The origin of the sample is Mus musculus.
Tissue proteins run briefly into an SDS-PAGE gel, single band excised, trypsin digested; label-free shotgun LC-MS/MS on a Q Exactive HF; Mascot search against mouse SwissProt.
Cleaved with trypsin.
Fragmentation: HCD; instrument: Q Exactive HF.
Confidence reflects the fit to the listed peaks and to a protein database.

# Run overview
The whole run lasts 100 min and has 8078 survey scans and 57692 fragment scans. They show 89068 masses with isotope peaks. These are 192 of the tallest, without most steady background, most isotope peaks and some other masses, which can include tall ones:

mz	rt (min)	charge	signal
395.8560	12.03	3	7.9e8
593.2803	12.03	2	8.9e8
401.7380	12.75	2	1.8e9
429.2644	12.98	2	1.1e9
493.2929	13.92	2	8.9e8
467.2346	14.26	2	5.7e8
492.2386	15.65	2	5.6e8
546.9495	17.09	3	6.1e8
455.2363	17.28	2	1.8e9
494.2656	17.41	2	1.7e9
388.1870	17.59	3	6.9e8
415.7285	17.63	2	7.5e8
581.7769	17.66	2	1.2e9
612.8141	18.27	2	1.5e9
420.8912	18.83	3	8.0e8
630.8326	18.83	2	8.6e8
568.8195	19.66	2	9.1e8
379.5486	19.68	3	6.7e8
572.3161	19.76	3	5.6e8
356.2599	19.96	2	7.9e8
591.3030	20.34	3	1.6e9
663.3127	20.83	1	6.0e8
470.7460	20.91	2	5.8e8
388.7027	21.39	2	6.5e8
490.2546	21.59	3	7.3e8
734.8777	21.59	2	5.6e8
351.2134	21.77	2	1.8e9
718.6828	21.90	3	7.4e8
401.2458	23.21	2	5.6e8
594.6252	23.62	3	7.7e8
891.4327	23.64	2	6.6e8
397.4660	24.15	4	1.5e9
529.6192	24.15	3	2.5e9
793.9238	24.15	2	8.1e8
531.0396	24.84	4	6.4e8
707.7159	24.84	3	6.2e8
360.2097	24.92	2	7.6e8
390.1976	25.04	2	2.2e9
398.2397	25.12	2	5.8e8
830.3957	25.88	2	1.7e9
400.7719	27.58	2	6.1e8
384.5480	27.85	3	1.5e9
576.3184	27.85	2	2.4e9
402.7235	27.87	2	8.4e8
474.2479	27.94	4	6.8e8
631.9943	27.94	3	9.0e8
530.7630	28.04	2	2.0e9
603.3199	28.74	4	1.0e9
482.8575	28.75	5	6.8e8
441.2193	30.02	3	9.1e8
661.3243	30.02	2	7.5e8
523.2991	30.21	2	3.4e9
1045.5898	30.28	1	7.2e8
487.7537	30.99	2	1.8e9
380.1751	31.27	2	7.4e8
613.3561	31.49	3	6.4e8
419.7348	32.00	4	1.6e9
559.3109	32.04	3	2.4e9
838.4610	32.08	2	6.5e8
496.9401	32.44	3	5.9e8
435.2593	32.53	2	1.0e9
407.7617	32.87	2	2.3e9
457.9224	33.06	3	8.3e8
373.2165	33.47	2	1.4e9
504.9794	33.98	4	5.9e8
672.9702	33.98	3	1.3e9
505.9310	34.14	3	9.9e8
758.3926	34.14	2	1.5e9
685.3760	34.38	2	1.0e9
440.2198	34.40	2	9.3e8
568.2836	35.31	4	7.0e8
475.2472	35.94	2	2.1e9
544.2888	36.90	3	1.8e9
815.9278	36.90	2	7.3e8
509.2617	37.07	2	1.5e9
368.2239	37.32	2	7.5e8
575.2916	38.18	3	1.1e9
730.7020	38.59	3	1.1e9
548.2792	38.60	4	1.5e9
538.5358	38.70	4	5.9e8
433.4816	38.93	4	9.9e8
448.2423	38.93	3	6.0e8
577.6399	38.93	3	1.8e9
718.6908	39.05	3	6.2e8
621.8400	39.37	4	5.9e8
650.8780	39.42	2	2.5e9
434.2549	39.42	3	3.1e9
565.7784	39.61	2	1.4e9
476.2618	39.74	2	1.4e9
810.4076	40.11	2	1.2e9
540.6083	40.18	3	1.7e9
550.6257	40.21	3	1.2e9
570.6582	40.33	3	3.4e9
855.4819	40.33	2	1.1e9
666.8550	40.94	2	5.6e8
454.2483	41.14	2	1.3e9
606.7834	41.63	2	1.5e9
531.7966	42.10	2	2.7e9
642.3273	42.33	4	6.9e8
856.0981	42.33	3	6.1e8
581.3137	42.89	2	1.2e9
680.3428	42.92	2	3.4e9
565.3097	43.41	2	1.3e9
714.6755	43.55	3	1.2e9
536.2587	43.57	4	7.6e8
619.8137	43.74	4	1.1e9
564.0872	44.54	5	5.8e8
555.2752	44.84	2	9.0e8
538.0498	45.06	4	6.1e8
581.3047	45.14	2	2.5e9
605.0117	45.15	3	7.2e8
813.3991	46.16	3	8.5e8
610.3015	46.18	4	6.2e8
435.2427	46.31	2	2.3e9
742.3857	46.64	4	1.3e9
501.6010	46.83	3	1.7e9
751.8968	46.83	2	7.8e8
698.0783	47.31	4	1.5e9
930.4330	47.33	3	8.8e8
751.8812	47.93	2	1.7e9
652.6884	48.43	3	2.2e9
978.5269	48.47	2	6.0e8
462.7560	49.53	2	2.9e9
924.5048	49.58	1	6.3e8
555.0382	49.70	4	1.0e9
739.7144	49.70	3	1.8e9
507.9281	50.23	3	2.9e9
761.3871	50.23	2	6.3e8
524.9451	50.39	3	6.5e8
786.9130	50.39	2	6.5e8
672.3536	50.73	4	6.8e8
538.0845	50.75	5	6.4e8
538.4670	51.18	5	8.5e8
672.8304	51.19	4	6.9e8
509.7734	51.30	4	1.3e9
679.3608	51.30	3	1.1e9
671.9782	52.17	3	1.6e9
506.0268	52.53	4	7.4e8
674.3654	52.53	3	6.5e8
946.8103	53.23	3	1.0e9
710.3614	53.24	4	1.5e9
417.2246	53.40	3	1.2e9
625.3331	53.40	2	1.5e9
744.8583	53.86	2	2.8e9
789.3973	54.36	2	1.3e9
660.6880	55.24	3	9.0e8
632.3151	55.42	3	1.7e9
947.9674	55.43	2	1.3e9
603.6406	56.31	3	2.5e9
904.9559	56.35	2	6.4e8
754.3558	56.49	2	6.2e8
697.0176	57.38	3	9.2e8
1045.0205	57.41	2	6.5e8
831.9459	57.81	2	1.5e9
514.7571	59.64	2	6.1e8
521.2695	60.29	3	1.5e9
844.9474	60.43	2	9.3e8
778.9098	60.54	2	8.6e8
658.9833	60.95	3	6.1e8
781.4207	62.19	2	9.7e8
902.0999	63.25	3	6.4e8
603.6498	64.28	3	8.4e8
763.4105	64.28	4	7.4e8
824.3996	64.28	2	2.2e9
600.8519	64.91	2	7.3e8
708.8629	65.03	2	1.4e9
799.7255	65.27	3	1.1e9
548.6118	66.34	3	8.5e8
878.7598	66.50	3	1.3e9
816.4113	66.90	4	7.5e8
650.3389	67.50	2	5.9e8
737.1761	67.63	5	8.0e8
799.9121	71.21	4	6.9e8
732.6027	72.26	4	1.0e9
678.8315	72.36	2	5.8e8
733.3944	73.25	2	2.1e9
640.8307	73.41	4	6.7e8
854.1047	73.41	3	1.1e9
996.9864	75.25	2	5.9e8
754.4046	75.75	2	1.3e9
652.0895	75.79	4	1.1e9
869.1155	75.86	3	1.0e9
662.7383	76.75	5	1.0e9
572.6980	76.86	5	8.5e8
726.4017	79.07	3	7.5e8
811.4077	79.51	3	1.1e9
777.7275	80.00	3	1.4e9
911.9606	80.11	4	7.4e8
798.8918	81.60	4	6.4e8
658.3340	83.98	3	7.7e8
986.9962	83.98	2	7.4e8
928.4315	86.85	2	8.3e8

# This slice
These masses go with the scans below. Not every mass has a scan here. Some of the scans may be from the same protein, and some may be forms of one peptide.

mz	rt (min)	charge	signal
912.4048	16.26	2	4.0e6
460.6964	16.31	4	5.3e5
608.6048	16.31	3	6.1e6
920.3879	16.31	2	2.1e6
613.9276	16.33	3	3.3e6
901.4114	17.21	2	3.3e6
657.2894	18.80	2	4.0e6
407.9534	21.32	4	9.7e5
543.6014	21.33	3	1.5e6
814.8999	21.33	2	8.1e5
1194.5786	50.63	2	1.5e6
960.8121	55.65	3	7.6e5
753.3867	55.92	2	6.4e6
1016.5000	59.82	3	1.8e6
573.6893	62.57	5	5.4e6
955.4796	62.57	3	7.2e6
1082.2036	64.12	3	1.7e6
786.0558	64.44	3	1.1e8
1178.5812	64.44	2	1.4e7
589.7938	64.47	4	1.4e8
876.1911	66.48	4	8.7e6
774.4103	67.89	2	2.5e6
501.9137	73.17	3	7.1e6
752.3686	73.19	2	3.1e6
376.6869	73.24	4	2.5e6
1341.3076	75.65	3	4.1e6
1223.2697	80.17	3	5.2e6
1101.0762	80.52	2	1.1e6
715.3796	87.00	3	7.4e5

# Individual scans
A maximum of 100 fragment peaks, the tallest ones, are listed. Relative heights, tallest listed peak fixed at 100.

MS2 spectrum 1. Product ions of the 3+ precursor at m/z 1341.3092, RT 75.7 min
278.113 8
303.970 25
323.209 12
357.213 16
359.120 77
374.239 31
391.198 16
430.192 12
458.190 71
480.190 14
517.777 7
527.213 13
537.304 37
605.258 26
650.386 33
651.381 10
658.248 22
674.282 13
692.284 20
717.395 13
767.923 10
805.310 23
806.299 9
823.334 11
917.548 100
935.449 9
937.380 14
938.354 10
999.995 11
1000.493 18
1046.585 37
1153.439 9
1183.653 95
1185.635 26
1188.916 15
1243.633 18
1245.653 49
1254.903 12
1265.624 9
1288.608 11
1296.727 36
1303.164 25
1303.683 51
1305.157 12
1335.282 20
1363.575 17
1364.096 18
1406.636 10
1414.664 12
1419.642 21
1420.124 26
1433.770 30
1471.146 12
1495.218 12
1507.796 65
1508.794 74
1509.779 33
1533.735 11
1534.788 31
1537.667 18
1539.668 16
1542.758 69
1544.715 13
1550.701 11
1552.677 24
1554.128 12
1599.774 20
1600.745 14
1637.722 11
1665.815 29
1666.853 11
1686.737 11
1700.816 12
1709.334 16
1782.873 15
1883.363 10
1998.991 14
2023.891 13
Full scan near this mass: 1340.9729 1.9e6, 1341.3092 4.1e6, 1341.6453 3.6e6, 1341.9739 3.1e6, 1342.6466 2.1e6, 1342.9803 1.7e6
Ion assignments: 374.239 [y3 +NLK]; 537.304 [y4 +Y]; 650.386 [y5 +L]; 917.548 [y8 +PAV]; 1046.585 [y9 +E]; 1183.653 [y10 +H]; 1296.727 [y11 +L]; 1433.770 [y12 +H]; 717.395 [y12^2]; 767.923 [y13^2 +T]; 1998.991 [y17]; 999.995 [y17^2]; 1542.758 [y26^2]; 1599.774 [y27^2 +N]; 359.120 [b3 +DDQ]; 458.190 [b4 +V]; 605.258 [b5 +F]; 692.284 [b6 +S]; 823.334 [b7 +M]; 937.380 [b8 +N]; 1537.667 [b13]; 1419.642 [b24^2]; 1552.677 [b26^2 +HE]; 357.213 [y3-NH3]; 674.282 [b6-H2O]; 805.310 [b7-H2O]; 806.299 [b7-NH3]; 430.192 [a4]; 1335.282 [precursor-NH3^3]; 278.113 [int(YN)]; 323.209 [int(PPK)]; 391.198 [int(LYN)]; 480.190 [int(FSMN)]; 1000.493 [y17^2 iso1]
Rank 1: DDQVFSMNPPKYDKIEDMAMMTHLHEPAVLYNLK isolated at M+1
Probability: 0.55
Also possible: DDQVFSMN[Deamidated]PPKYDKIEDMAMMTHLHEPAVLYNLK (confidence 0.30)
Either deamidation, or the instrument picked a heavier isotope.

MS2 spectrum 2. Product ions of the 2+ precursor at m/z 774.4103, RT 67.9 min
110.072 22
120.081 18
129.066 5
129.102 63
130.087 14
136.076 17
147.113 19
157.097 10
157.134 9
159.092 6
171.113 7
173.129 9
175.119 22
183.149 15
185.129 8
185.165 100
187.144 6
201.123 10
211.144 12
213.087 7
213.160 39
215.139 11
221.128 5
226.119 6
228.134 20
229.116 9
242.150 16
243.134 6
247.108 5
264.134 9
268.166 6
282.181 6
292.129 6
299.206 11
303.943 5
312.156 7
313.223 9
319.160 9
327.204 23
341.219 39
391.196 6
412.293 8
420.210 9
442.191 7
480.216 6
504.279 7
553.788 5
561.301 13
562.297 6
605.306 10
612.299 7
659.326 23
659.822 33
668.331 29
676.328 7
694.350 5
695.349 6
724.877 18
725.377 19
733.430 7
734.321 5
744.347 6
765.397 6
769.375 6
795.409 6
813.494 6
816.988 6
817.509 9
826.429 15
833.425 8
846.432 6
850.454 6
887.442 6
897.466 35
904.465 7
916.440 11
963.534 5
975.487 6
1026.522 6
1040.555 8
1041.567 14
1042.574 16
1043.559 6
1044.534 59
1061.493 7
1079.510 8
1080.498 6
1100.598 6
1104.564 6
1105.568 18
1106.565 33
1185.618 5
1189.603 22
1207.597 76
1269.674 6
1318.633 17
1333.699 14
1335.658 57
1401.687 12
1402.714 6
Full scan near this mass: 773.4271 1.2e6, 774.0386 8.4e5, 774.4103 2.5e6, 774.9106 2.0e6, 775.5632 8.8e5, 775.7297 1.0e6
Ion assignments: 147.113 [y1 +K]; 442.191 [y4 +TGD[Cation:Na]]; 612.299 [y6 +AV]; 725.377 [y7 +I]; 826.429 [y8 +T]; 897.466 [y9 +A]; 1044.534 [y10 +F]; 1207.597 [y11 +Y]; 1335.658 [y12 +Q]; 668.331 [y12^2]; 724.877 [y13^2 +I]; 213.160 [b2 +VI]; 341.219 [b3 +Q]; 504.279 [b4 +Y]; 129.102 [y1-H2O]; 130.087 [y1-NH3]; 1026.522 [y10-H2O]; 1318.633 [y12-NH3]; 659.326 [y12-H2O^2]; 659.822 [y12-NH3^2]; 185.165 [a2]; 313.223 [a3]; 765.397 [precursor-H2O^2]; 157.134 [int(IA-CO)]; 171.113 [int(AV)]; 173.129 [int(VT-CO)]; 185.129 [int(IA)]; 187.144 [int(TI-CO)]; 201.123 [int(VT)]; 215.139 [int(TI)]; 242.150 [int(IQ)]; 264.134 [int(QY-CO)]; 292.129 [int(QY)]; 120.081 [immonium F]; 136.076 [immonium Y]
Rank 1: VIQYFATIAVTGDK, carrying a sodium ion in place of a proton (+21.982 Da) at an undetermined site
Probability: 0.90

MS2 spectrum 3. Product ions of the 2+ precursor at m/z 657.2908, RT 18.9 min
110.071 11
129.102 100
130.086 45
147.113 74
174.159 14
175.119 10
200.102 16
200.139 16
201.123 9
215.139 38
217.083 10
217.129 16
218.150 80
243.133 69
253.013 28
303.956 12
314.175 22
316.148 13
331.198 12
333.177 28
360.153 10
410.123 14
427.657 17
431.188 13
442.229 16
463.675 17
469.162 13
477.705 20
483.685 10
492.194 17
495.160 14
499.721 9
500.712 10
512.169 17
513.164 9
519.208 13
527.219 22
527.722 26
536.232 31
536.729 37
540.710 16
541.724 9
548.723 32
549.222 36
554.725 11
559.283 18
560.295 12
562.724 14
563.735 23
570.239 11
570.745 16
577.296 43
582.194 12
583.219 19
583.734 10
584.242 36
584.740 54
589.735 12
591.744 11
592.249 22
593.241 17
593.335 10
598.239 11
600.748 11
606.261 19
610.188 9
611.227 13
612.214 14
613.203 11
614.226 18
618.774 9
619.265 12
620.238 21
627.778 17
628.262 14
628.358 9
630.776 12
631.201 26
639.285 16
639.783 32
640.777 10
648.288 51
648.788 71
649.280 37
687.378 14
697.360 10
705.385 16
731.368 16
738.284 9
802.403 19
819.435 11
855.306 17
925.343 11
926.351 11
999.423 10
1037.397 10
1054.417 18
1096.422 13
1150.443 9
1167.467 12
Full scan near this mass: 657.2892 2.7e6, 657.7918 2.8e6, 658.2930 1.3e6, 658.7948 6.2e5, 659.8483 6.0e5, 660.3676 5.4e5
Ion assignments: no assignments
Rank 1: not identified

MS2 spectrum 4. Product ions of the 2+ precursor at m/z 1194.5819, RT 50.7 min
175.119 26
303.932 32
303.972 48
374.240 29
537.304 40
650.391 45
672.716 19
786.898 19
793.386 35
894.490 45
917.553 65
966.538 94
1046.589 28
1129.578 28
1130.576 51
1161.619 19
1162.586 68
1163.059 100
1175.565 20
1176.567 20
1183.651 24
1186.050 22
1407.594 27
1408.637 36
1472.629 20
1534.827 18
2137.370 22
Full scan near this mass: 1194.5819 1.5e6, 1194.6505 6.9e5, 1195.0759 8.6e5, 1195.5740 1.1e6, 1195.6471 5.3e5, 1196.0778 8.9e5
Ion assignments: 374.240 [y3 +NLK]; 537.304 [y4 +Y]; 650.391 [y5 +L]; 917.553 [y8 +PAV]; 1046.589 [y9 +E]; 1183.651 [y10 +H]; 1534.827 [y13 +THL]; 1186.050 [precursor-NH3^2]
Rank 1: IEDM[Oxidation]AMM[Oxidation]THLHEPAVLYNLK
Probability: 0.45
Also possible: IEDM[Oxidation]AM[Oxidation]MTHLHEPAVLYNLK (confidence 0.30); IEDMAM[Oxidation]M[Oxidation]THLHEPAVLYNLK (confidence 0.10)
The doubt is over which residue is modified.

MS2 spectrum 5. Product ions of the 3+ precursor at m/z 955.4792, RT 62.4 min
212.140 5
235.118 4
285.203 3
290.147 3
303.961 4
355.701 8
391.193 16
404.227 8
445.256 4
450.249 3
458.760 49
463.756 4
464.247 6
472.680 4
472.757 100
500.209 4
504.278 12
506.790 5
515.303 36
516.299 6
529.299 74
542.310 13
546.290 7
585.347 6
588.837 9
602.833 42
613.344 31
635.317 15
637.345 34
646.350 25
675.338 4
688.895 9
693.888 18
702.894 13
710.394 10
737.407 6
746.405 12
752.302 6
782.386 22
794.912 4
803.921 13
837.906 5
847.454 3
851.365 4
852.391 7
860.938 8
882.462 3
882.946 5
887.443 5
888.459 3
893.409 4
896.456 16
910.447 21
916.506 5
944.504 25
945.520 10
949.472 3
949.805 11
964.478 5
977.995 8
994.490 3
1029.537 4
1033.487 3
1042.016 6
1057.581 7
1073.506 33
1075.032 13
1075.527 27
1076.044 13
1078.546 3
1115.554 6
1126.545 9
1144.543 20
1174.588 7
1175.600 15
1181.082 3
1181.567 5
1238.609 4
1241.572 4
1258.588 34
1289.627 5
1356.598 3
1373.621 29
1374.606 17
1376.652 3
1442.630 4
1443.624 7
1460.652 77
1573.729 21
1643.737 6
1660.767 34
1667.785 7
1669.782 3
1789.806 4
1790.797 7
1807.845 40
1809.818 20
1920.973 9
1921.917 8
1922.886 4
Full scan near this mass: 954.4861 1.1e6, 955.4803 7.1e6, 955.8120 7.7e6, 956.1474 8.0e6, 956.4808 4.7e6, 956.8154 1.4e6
Ion assignments: 290.147 [y2 +DR]; 391.193 [y3 +T]; 504.278 [y4 +L]; 635.317 [y5 +M]; 782.386 [y6 +F]; 910.447 [y7 +Q]; 1073.506 [y8 +Y]; 1144.543 [y9 +A]; 1258.588 [y10 +N]; 1373.621 [y11 +D]; 1460.652 [y12 +S]; 1573.729 [y13 +I]; 1660.767 [y14 +S]; 1807.845 [y15 +F]; 1126.545 [y19^2]; 285.203 [b2 +KR]; 542.310 [b4 +QE]; 613.344 [b5 +A]; 710.394 [b6 +P]; 355.701 [b6^2]; 404.227 [b7^2 +P]; 944.504 [b8 +H]; 472.757 [b8^2]; 1057.581 [b9 +I]; 529.299 [b9^2]; 602.833 [b10^2 +F]; 646.350 [b11^2 +S]; 702.894 [b12^2 +I]; 746.405 [b13^2 +S]; 803.921 [b14^2 +D]; 860.938 [b15^2 +N]; 896.456 [b16^2 +A]; 977.995 [b17^2 +Y]; 1042.016 [b18^2 +Q]; 1115.554 [b19^2 +F]; 1181.082 [b20^2 +M]; 893.409 [y7-NH3]; 1241.572 [y10-NH3]; 1356.598 [y11-NH3]; 1442.630 [y12-H2O]; 1443.624 [y12-NH3]; 1643.737 [y14-NH3]; 1789.806 [y15-H2O]; 1790.797 [y15-NH3]; 463.756 [b8-H2O^2]; 464.247 [b8-NH3^2]; 637.345 [b11-H2O^2]; 693.888 [b12-H2O^2]; 737.407 [b13-H2O^2]; 794.912 [b14-H2O^2]; 887.443 [b16-H2O^2]; 585.347 [a5]; 916.506 [a8]; 949.472 [precursor-H2O^3]; 949.805 [precursor-NH3^3]; 235.118 [int(PH)]; 445.256 [int(PPHI)]
Rank 1: KRQEAPPHIFSISDNAYQFMLTDR
Probability: 0.99

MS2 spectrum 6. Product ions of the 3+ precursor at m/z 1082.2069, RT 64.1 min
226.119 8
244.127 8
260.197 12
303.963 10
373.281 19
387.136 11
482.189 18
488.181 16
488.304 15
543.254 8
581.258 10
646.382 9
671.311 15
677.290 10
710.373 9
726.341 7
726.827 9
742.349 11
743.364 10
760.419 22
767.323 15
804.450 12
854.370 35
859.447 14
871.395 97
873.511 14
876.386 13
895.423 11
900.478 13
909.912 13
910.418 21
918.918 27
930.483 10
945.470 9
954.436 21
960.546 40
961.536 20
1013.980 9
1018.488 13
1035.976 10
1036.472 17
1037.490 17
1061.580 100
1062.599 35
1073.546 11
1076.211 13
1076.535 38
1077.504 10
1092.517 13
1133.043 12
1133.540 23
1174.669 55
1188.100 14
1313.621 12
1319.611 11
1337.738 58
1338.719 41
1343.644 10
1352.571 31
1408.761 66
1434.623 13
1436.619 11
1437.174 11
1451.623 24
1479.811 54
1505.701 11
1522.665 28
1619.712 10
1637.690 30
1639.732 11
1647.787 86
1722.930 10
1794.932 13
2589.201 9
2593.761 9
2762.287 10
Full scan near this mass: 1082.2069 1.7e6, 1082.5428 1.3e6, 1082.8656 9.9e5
Ion assignments: 260.197 [y2 +LK]; 373.281 [y3 +L]; 488.304 [y4 +D]; 646.382 [y6 +SA]; 760.419 [y7 +N]; 873.511 [y8 +L]; 960.546 [y9 +S]; 1061.580 [y10 +T]; 1174.669 [y11 +L]; 1337.738 [y12 +Y]; 1408.761 [y13 +A]; 1479.811 [y14 +A]; 804.450 [y15^2 +K]; 1722.930 [y16 +D]; 543.254 [b4]; 671.311 [b5 +Q]; 742.349 [b6 +A]; 871.395 [b7 +E]; 1352.571 [b12]; 1451.623 [b13 +V]; 1522.665 [b14 +A]; 1637.690 [b15 +D]; 918.918 [b17^2 +KA]; 954.436 [b18^2 +A]; 1035.976 [b19^2 +Y]; 1092.517 [b20^2 +L]; 1343.644 [b25^2]; 854.370 [b7-NH3]; 1434.623 [b13-NH3]; 1619.712 [b15-H2O]; 909.912 [b17-H2O^2]; 910.418 [b17-NH3^2]; 1076.211 [precursor-H2O^3]; 1076.535 [precursor-NH3^3]; 244.127 [int(DK)]; 482.189 [int(PD[Dehydrated]GTE)]; 581.258 [int(PD[Dehydrated]GTEV)]; 1036.472 [b19^2 iso1]
Rank 1: QREEQAEPD[Dehydrated]GTEVADKAAYLTSLNSADLLK
Probability: 0.70
Also possible: QREEQAEPDGT[Dehydrated]EVADKAAYLTSLNSADLLK (confidence 0.10); QREEQAEPDGTE[Dehydrated]VADKAAYLTSLNSADLLK (confidence 0.05)
The doubt is over which residue is modified.

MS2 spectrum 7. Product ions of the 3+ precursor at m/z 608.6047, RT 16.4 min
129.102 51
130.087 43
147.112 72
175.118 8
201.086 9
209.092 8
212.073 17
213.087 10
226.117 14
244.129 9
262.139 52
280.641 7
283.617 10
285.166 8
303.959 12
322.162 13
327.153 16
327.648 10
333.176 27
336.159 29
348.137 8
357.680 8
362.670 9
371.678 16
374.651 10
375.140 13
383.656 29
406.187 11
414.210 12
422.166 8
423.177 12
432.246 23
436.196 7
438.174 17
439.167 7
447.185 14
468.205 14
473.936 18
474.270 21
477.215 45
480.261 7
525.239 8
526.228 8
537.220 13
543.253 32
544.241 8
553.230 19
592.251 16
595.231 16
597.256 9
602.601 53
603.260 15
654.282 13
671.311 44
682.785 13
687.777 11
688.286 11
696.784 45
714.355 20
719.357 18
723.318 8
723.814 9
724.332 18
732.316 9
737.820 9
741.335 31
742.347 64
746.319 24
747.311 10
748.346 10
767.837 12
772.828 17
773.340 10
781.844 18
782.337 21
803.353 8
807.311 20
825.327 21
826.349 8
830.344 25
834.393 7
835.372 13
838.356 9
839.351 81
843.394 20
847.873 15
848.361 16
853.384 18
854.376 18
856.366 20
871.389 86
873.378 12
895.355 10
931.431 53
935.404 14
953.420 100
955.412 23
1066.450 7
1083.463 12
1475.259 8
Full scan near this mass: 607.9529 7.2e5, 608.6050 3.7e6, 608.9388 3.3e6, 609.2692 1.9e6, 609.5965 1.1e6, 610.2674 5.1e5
Ion assignments: 147.112 [y1 +K]; 262.139 [y2 +D]; 333.176 [y3 +A]; 432.246 [y4 +V]; 741.335 [y7 +GTE[Cation:Na]]; 856.366 [y8 +D]; 953.420 [y9 +P]; 477.215 [y9^2]; 285.166 [b2 +QR]; 414.210 [b3 +E]; 543.253 [b4 +E]; 671.311 [b5 +Q]; 336.159 [b5^2]; 742.347 [b6 +A]; 371.678 [b6^2]; 871.389 [b7 +E]; 436.196 [b7^2]; 1083.463 [b9 +PD]; 696.784 [b12^2 +GTE[Cation:Na]]; 746.319 [b13^2 +V]; 781.844 [b14^2 +A]; 839.351 [b15^2 +D]; 129.102 [y1-H2O]; 130.087 [y1-NH3]; 244.129 [y2-H2O]; 838.356 [y8-H2O]; 935.404 [y9-H2O]; 468.205 [y9-H2O^2]; 525.239 [b4-H2O]; 526.228 [b4-NH3]; 654.282 [b5-NH3]; 327.153 [b5-H2O^2]; 327.648 [b5-NH3^2]; 724.332 [b6-H2O]; 362.670 [b6-H2O^2]; 853.384 [b7-H2O]; 1066.450 [b9-NH3]; 687.777 [b12-H2O^2]; 772.828 [b14-H2O^2]; 830.344 [b15-H2O^2]; 714.355 [a6]; 843.394 [a7]; 602.601 [precursor-H2O^3]; 201.086 [int(AE)]; 213.087 [int(PD)]
Rank 1: QREEQAEPDGTEVADK with a sodium ion in place of a proton (+21.982 Da) (unlocalised)
Probability: 0.90

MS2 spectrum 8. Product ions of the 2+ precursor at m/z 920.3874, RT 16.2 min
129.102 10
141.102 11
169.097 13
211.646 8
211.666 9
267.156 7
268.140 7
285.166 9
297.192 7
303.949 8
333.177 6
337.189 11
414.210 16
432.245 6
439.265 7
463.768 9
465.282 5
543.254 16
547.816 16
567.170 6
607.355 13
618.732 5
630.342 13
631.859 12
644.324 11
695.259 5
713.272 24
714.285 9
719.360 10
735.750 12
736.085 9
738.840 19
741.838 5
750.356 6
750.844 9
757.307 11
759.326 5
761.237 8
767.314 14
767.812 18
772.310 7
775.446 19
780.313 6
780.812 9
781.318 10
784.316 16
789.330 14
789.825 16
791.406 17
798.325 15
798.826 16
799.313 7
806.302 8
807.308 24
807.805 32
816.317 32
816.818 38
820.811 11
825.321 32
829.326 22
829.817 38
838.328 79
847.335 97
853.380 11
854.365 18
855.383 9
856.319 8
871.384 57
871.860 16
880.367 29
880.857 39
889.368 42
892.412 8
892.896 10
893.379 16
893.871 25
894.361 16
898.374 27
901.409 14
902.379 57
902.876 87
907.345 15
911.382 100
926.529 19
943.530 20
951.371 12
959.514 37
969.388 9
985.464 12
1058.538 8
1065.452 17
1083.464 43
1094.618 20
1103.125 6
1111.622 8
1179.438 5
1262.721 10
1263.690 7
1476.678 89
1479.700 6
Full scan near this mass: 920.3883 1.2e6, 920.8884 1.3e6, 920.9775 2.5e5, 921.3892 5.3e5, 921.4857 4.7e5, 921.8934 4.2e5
Against scan 7, this peptide measures about 15.97 Da heavier. Shared peaks include that scan's b2, b3, b4, b7, b9, y3 and y4. Shifted by that mass, divided by the ion's charge: that scan's b14^2 to 789.825, b15^2 to 847.335, y7 to 757.307, y9 to 969.388.
Ion assignments: 333.177 [y3 +ADK]; 432.245 [y4 +V]; 757.307 [y7 +GTE[Cation:Ca]]; 969.388 [y9 +PD]; 285.166 [b2 +QR]; 414.210 [b3 +E]; 543.254 [b4 +E]; 871.384 [b7 +QAE]; 1083.464 [b9 +PD]; 789.825 [b14^2]; 847.335 [b15^2 +D]; 129.102 [y1-H2O]; 951.371 [y9-H2O]; 267.156 [b2-H2O]; 268.140 [b2-NH3]; 853.380 [b7-H2O]; 854.365 [b7-NH3]; 1065.452 [b9-H2O]; 780.812 [b14-H2O^2]; 781.318 [b14-NH3^2]; 838.328 [b15-H2O^2]; 911.382 [precursor-H2O^2]
Rank 1: QREEQAEPDGTEVADK and a calcium ion in place of two protons (+37.947 Da), position not fixed by the fragments
Probability: 0.90

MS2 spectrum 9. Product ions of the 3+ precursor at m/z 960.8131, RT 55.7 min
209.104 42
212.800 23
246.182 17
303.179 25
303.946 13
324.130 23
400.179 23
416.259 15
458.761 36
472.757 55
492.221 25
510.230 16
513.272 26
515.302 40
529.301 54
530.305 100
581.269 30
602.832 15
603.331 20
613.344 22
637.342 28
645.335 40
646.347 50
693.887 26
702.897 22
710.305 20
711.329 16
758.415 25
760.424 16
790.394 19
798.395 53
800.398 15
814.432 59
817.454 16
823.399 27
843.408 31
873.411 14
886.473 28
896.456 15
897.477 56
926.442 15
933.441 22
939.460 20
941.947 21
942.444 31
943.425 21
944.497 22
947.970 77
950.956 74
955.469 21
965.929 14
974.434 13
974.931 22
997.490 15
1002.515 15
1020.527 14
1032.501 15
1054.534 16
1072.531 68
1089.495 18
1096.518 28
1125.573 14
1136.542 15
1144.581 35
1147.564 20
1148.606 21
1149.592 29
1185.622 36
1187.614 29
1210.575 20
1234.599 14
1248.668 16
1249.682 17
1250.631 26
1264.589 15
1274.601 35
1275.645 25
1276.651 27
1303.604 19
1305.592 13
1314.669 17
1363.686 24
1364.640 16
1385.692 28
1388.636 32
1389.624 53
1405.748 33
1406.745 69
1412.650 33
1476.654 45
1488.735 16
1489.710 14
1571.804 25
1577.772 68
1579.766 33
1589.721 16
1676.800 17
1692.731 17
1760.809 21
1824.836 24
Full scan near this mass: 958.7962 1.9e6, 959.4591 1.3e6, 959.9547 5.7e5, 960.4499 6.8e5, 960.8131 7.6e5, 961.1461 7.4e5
Compared with scan 5, the neutral mass is about 16.00 Da heavier. Shared peaks include scan 5's b5, b8, b8^2, b9^2, b10^2, b11^2, b12^2 and b16^2. Shifted by that mass: scan 5's y6 to 798.395, y7 to 926.442, y8 to 1089.495, y10 to 1274.601, y11 to 1389.624.
Ion assignments: 798.395 [y6]; 926.442 [y7 +Q]; 1089.495 [y8 +Y]; 1274.601 [y10 +NA]; 1389.624 [y11 +D]; 1476.654 [y12 +S]; 1589.721 [y13 +I]; 1234.599 [y21^2]; 613.344 [b5]; 944.497 [b8 +PPH]; 472.757 [b8^2]; 529.301 [b9^2 +I]; 602.832 [b10^2 +F]; 646.347 [b11^2 +S]; 702.897 [b12^2 +I]; 896.456 [b16^2]; 1412.650 [y12-CH4SO]; 1187.614 [b10-NH3]; 637.342 [b11-H2O^2]; 693.887 [b12-H2O^2]; 603.331 [b10^2 iso1]
Rank 1: KRQEAPPHIFSISDNAYQFM[Oxidation]LTDR
Probability: 0.99

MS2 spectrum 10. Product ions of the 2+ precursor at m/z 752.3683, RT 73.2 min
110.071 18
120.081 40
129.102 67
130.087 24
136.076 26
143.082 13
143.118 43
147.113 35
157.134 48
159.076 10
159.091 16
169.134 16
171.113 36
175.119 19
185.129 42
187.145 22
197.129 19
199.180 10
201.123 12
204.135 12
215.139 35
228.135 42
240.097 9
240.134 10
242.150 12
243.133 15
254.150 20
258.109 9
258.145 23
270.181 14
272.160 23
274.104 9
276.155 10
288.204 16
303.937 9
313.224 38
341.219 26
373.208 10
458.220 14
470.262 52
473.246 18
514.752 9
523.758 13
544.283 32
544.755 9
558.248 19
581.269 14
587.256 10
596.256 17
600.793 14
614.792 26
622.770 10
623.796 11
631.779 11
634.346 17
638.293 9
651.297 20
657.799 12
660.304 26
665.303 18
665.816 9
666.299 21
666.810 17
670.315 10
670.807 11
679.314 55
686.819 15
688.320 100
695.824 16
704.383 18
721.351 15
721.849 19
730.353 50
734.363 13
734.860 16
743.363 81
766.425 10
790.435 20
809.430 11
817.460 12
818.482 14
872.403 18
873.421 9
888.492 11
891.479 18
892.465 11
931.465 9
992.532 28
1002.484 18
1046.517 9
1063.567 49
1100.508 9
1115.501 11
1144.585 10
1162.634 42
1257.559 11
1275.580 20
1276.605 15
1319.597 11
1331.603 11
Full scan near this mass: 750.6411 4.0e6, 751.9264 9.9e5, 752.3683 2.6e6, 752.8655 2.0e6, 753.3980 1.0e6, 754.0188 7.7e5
Ion assignments: 147.113 [y1 +K]; 276.155 [y2 +E]; 766.425 [y6]; 1046.517 [y8 +IE[Cation:Ca]]; 523.758 [y8^2]; 581.269 [y9^2 +D]; 1319.597 [y11 +SA]; 660.304 [y11^2]; 695.824 [y12^2 +A]; 185.129 [b2 +LA]; 272.160 [b3 +S]; 458.220 [b5 +AD]; 1115.501 [b10]; 129.102 [y1-H2O]; 130.087 [y1-NH3]; 258.145 [y2-H2O]; 514.752 [y8-H2O^2]; 651.297 [y11-H2O^2]; 686.819 [y12-H2O^2]; 254.150 [b3-H2O]; 157.134 [a2]; 743.363 [precursor-H2O^2]; 274.104 [int(SAD)]; 136.076 [immonium Y]
Rank 1: LASADIETYLLEK with a calcium ion in place of two protons (+37.947 Da); the site is not settled
Probability: 0.90

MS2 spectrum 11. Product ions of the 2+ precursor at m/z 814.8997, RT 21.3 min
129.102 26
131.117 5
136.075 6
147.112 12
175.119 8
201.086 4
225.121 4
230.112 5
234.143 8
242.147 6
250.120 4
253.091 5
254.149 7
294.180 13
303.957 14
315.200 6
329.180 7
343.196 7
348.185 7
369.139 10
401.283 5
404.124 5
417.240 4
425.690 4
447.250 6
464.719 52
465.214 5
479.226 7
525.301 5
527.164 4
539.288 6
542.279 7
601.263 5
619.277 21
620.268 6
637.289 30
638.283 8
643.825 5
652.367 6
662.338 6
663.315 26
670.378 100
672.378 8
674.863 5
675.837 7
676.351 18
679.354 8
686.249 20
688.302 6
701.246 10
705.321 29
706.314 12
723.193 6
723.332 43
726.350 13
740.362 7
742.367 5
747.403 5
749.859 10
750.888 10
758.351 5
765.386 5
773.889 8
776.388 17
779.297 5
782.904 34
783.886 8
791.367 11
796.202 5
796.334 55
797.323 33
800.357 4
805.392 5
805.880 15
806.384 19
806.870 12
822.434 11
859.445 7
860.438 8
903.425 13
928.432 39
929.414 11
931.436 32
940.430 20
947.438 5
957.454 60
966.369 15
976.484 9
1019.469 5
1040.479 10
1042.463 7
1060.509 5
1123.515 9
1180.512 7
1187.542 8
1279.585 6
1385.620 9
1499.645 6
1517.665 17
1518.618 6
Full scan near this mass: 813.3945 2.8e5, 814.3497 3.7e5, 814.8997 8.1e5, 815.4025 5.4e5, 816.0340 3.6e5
Ion assignments: 147.112 [y1 +K]; 294.180 [y2 +F]; 740.362 [y6]; 903.425 [y7 +Y]; 1040.479 [y8 +H]; 1187.542 [y9 +M[Oxidation]]; 758.351 [y13^2]; 343.196 [b4]; 726.350 [b7 +VM[Oxidation]H]; 1060.509 [b10 +YGN]; 129.102 [y1-H2O]; 723.332 [y6-NH3]; 749.859 [y13-NH3^2]; 254.149 [b3-H2O]; 525.301 [b6-CH4SO]; 928.432 [b9-H2O]; 464.719 [b9-H2O^2]; 1042.463 [b10-H2O]; 315.200 [a4]; 805.880 [precursor-H2O^2]; 806.384 [precursor-NH3^2]; 136.075 [immonium Y]
Rank 1: LTGAVM[Oxidation]HYGNM[Oxidation]KFK
Probability: 0.99

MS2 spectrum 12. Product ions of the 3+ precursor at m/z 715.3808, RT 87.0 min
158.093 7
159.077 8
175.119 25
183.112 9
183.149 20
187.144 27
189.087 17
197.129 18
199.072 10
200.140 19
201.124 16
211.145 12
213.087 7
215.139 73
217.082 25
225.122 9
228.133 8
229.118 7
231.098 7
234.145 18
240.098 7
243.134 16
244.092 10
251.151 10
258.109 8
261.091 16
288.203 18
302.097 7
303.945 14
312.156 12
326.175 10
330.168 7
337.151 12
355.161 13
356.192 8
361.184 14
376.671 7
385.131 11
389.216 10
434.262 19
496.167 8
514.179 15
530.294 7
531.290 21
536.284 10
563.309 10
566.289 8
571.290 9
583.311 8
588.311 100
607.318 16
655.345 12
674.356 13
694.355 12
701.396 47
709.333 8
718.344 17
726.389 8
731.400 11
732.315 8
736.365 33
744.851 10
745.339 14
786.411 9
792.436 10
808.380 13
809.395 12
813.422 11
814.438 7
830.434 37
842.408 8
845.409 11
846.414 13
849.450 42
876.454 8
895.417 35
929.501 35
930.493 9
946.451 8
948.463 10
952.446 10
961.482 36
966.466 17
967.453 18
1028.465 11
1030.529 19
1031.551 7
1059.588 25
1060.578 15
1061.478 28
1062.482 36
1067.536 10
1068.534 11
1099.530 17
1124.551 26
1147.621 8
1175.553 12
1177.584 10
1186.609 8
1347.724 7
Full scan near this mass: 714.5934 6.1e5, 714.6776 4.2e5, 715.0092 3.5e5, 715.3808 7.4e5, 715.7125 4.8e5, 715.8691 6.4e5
Ion assignments: 389.216 [y4]; 536.284 [y5 +F]; 607.318 [y6 +A]; 736.365 [y7 +E]; 849.450 [y8 +L]; 1059.588 [y10 +PL]; 530.294 [y10^2]; 215.139 [b2 +TL]; 200.140 [y2-H2O]; 201.124 [y2-NH3]; 197.129 [b2-H2O]; 326.175 [b3-H2O]; 1067.536 [b10-H2O]; 1068.534 [b10-NH3]; 187.144 [a2]
Rank 1: TLEDQIISANPLLEAFGNAK
Probability: 0.90

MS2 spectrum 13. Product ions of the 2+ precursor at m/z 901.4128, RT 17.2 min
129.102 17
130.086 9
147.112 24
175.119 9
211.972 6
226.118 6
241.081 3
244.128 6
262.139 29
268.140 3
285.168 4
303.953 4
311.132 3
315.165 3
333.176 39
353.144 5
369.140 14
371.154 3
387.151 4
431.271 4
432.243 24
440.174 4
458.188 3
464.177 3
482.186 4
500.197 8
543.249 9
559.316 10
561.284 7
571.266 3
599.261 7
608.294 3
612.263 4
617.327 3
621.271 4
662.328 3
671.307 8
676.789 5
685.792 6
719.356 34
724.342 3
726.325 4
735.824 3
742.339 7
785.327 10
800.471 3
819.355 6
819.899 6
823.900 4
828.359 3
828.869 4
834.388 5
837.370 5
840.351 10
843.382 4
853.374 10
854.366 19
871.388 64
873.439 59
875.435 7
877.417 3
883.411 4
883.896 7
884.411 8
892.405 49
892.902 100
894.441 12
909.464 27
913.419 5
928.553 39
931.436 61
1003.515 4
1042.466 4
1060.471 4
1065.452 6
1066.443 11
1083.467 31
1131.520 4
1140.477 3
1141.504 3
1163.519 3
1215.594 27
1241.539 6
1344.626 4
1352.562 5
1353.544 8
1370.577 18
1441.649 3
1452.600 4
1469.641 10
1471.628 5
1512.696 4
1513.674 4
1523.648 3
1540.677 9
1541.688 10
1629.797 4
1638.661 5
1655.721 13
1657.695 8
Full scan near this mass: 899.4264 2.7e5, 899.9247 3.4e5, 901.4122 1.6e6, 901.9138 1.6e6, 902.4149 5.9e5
Compared with scan 7, this peptide measures about 21.98 Da lighter. Shared peaks include that scan's b5, b6, b7, b9, y1, y2, y3 and y4. Shifted by that mass, divided by the ion's charge: scan 7's b12^2 to 685.792, b15^2 to 828.359, y7 to 719.356, y8 to 834.388, y9 to 931.436.
Ion assignments: 147.112 [y1 +K]; 262.139 [y2 +D]; 333.176 [y3 +A]; 432.243 [y4 +V]; 561.284 [y5 +E]; 662.328 [y6 +T]; 719.356 [y7 +G]; 834.388 [y8 +D]; 931.436 [y9 +P]; 1060.471 [y10 +E]; 1131.520 [y11 +A]; 837.370 [y15^2]; 285.168 [b2 +QR]; 543.249 [b4 +EE]; 671.307 [b5 +Q]; 742.339 [b6 +A]; 871.388 [b7 +E]; 1083.467 [b9 +PD]; 1140.477 [b10 +G]; 1241.539 [b11 +T]; 621.271 [b11^2]; 1370.577 [b12 +E]; 685.792 [b12^2]; 1469.641 [b13 +V]; 1540.677 [b14 +A]; 1655.721 [b15 +D]; 828.359 [b15^2]; 129.102 [y1-H2O]; 130.086 [y1-NH3]; 244.128 [y2-H2O]; 315.165 [y3-H2O]; 913.419 [y9-H2O]; 1042.466 [y10-H2O]; 828.869 [y15-NH3^2]; 268.140 [b2-NH3]; 724.342 [b6-H2O]; 853.374 [b7-H2O]; 854.366 [b7-NH3]; 1065.452 [b9-H2O]; 1066.443 [b9-NH3]; 612.263 [b11-H2O^2]; 1352.562 [b12-H2O]; 1353.544 [b12-NH3]; 676.789 [b12-H2O^2]; 1452.600 [b13-NH3]; 726.325 [b13-H2O^2]; 1523.648 [b14-NH3]; 1638.661 [b15-NH3]; 819.355 [b15-H2O^2]; 1441.649 [a13]; 1512.696 [a14]; 892.405 [precursor-H2O^2]; 892.902 [precursor-NH3^2]; 369.140 [int(EEQ-H2O)]; 371.154 [int(PDGT)]; 387.151 [int(EEQ)]; 458.188 [int(EEQA)]; 500.197 [int(PDGTE)]; 599.261 [int(PDGTEV)]; 1541.688 [b14 iso1]
Rank 1: QREEQAEPDGTEVADK
Probability: 0.99

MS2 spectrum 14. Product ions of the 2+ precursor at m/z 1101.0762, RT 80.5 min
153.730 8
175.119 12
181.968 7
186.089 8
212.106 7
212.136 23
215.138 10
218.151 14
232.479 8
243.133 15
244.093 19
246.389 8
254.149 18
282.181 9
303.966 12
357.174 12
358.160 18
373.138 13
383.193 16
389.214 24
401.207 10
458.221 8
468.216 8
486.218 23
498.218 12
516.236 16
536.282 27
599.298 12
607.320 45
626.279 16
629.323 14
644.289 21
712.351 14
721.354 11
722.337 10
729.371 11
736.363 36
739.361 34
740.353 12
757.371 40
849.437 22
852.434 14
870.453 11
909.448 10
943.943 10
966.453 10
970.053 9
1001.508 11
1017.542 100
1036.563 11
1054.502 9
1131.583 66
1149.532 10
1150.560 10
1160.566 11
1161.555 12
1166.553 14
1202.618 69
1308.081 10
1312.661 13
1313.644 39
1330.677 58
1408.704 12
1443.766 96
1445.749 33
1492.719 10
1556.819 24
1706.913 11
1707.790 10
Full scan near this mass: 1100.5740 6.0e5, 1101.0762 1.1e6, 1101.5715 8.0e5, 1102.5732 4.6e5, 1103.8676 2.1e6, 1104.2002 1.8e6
Ion assignments: 218.151 [y2 +AK]; 389.214 [y4 +GN]; 536.282 [y5 +F]; 607.320 [y6 +A]; 736.363 [y7 +E]; 849.437 [y8 +L]; 1017.542 [y10 +PA]; 1131.583 [y11 +N]; 1202.618 [y12 +A]; 1330.677 [y13 +Q]; 1443.766 [y14 +I]; 1556.819 [y15 +I]; 401.207 [b4]; 516.236 [b5 +D]; 644.289 [b6 +Q]; 757.371 [b7 +I]; 870.453 [b8 +I]; 1312.661 [y13-H2O]; 1313.644 [y13-NH3]; 254.149 [b3-H2O]; 383.193 [b4-H2O]; 498.218 [b5-H2O]; 626.279 [b6-H2O]; 739.361 [b7-H2O]; 740.353 [b7-NH3]; 852.434 [b8-H2O]; 1166.553 [b11-NH3]; 186.089 [int(AN)]; 215.138 [int(TL)]; 243.133 [int(LE)]; 244.093 [int(DQ)]; 282.181 [int(PAL)]; 358.160 [int(LED)]; 373.138 [int(EDQ)]; 486.218 [int(LEDQ)]
Rank 1: GTLEDQIIQANPALEAFGNAK isolated at M+1
Probability: 0.90

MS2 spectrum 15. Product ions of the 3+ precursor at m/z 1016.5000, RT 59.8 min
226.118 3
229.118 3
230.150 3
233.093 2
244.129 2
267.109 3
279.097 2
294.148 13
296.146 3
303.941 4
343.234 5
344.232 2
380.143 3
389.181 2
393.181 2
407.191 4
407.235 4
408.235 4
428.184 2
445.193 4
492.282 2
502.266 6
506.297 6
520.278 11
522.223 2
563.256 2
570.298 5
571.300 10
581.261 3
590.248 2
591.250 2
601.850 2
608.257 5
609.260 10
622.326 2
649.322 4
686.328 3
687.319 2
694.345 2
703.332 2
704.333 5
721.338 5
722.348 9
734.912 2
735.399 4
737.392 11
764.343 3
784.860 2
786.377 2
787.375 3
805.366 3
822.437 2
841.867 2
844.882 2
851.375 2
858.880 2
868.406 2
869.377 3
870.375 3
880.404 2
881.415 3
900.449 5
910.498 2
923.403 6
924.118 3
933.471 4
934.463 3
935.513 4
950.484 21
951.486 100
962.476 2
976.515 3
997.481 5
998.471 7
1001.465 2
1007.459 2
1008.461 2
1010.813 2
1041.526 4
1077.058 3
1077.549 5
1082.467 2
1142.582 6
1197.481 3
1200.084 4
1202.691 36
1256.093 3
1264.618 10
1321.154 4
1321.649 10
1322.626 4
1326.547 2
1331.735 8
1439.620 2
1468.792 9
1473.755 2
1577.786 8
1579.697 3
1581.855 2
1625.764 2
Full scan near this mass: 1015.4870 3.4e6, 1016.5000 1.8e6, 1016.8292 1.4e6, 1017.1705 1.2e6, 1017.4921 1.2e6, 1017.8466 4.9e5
Ion assignments: 822.437 [y6]; 1202.691 [y10]; 601.850 [y10^2]; 1331.735 [y11 +E]; 1468.792 [y12 +H]; 734.912 [y12^2]; 1581.855 [y13 +L]; 910.498 [y15^2 +TH]; 1041.526 [y17^2 +MM]; 1077.058 [y18^2 +A]; 1142.582 [y19^2 +M]; 1200.084 [y20^2 +D]; 1264.618 [y21^2 +E]; 1321.154 [y22^2 +I]; 279.097 [b2 +YD]; 407.191 [b3 +K]; 520.278 [b4 +I]; 649.322 [b5 +E]; 764.343 [b6 +D]; 1579.697 [b13]; 858.880 [b14^2 +H]; 923.403 [b15^2 +E]; 1007.459 [b17^2 +PA]; 1256.093 [y21-NH3^2]; 389.181 [b3-H2O]; 502.266 [b4-H2O]; 492.282 [a4]; 1010.813 [precursor-NH3^3]; 1321.649 [y22^2 iso1]
Rank 1: YDKIEDMAMMTHLHEPAVLYNLKER
Probability: 0.99

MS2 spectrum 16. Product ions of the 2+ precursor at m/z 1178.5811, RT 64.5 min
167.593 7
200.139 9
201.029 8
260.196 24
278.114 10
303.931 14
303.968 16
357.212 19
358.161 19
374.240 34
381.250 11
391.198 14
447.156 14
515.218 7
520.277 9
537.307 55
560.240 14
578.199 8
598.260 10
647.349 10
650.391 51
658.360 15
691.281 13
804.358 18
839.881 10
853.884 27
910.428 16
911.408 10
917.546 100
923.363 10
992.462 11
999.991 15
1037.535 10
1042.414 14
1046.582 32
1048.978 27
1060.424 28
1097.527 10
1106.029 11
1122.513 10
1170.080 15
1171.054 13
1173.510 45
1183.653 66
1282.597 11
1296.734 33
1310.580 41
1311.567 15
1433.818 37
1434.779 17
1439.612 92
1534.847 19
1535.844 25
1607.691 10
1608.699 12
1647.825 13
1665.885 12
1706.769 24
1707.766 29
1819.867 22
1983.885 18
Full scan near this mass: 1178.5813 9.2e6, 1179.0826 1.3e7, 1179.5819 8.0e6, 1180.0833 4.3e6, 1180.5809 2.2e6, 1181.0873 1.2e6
Ion assignments: 260.196 [y2 +LK]; 374.240 [y3 +N]; 537.307 [y4 +Y]; 650.391 [y5 +L]; 917.546 [y8 +PAV]; 1046.582 [y9 +E]; 1183.653 [y10 +H]; 1296.734 [y11 +L]; 1433.818 [y12 +H]; 1534.847 [y13 +T]; 1665.885 [y14 +M]; 999.991 [y17^2 +MAM]; 358.161 [b3 +IED]; 560.240 [b5 +MA]; 691.281 [b6 +M]; 923.363 [b8 +MT]; 1060.424 [b9 +H]; 1173.510 [b10 +L]; 1310.580 [b11 +H]; 1439.612 [b12 +E]; 1607.691 [b14 +PA]; 804.358 [b14^2]; 1706.769 [b15 +V]; 853.884 [b15^2]; 1819.867 [b16 +L]; 910.428 [b16^2]; 1048.978 [b18^2 +YN]; 357.212 [y3-NH3]; 520.277 [y4-NH3]; 1042.414 [b9-H2O]; 1170.080 [precursor-NH3^2]; 278.114 [int(YN)]; 381.250 [int(PAVL)]; 391.198 [int(LYN)]; 447.156 [int(EDMA)]; 658.360 [int(PAVLYN)]; 1535.844 [y13 iso1]; 1608.699 [b14 iso1]; 1707.766 [b15 iso1]
Rank 1: IEDMAMMTHLHEPAVLYNLK
Probability: 0.99

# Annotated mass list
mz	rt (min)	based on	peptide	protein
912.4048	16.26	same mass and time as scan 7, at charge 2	QREEQAEPDGTEVADK, carrying a sodium ion in place of a proton (+21.982 Da) at an undetermined site	Myh4 (or a close relative)
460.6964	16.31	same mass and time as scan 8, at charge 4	QREEQAEPDGTEVADK with a calcium ion in place of two protons (+37.947 Da); the site is not settled	Myh4 (or a close relative)
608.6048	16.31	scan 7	QREEQAEPDGTEVADK, carrying a sodium ion in place of a proton (+21.982 Da) at an undetermined site	Myh4 (or a close relative)
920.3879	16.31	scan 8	QREEQAEPDGTEVADK with a calcium ion in place of two protons (+37.947 Da) (unlocalised)	Myh4 (or a close relative)
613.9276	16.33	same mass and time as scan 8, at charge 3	QREEQAEPDGTEVADK with a calcium ion in place of two protons (+37.947 Da) (unlocalised)	Myh4 (or a close relative)
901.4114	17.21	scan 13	QREEQAEPDGTEVADK	Myh4 (or a close relative)
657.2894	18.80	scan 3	unassigned	-
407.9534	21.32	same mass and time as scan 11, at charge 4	LTGAVM[Oxidation]HYGNM[Oxidation]KFK	Myh4 (or a close relative)
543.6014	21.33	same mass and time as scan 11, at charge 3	LTGAVM[Oxidation]HYGNM[Oxidation]KFK	Myh4 (or a close relative)
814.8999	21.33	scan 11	LTGAVM[Oxidation]HYGNM[Oxidation]KFK	Myh4 (or a close relative)
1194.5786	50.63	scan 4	IEDM[Oxidation]AMM[Oxidation]THLHEPAVLYNLK (site uncertain)	Myh4 (or a close relative)
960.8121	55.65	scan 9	KRQEAPPHIFSISDNAYQFM[Oxidation]LTDR	Myh4 (or a close relative)
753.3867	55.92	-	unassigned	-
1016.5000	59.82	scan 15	YDKIEDMAMMTHLHEPAVLYNLKER	Myh4 (or a close relative)
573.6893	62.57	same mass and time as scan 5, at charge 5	KRQEAPPHIFSISDNAYQFMLTDR	Myh4 (or a close relative)
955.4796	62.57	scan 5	KRQEAPPHIFSISDNAYQFMLTDR	Myh4 (or a close relative)
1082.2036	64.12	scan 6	QREEQAEPD[Dehydrated]GTEVADKAAYLTSLNSADLLK (site uncertain)	Myh4
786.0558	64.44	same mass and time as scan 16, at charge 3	IEDMAMMTHLHEPAVLYNLK	Myh4 (or a close relative)
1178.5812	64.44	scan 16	IEDMAMMTHLHEPAVLYNLK	Myh4 (or a close relative)
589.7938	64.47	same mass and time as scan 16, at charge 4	IEDMAMMTHLHEPAVLYNLK	Myh4 (or a close relative)
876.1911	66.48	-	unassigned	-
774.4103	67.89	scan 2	VIQYFATIAVTGDK + a sodium ion in place of a proton (+21.982 Da) (site open)	Myh4 (or a close relative)
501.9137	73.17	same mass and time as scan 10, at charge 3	LASADIETYLLEK plus a calcium ion in place of two protons (+37.947 Da), site not determined	Myh4 (or a close relative)
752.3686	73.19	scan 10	LASADIETYLLEK with a calcium ion in place of two protons (+37.947 Da) (unlocalised)	Myh4 (or a close relative)
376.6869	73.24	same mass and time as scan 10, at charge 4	LASADIETYLLEK and a calcium ion in place of two protons (+37.947 Da), position not fixed by the fragments	Myh4 (or a close relative)
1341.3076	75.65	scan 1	DDQVFSMNPPKYDKIEDMAMMTHLHEPAVLYNLK isolated at M+1 (uncertain)	Myh4
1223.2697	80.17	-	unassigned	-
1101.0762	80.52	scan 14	GTLEDQIIQANPALEAFGNAK isolated at M+1	Myh7 (or a close relative)
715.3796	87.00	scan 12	TLEDQIISANPLLEAFGNAK	Myh4 (or a close relative)

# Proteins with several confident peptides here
- Scans 1, 2, 4, 5, 6, 7, 8, 9, 10, 11, 12, 13, 15 and 16: 10 peptides of Myosin-4 (Myh4, Q5SX39). These scans cover residues 74-109, 147-170, 192-205, 218-237, 261-273, 355-368 and 371-400 of its 1939 residues. 8 of the peptides could also come from a close relative.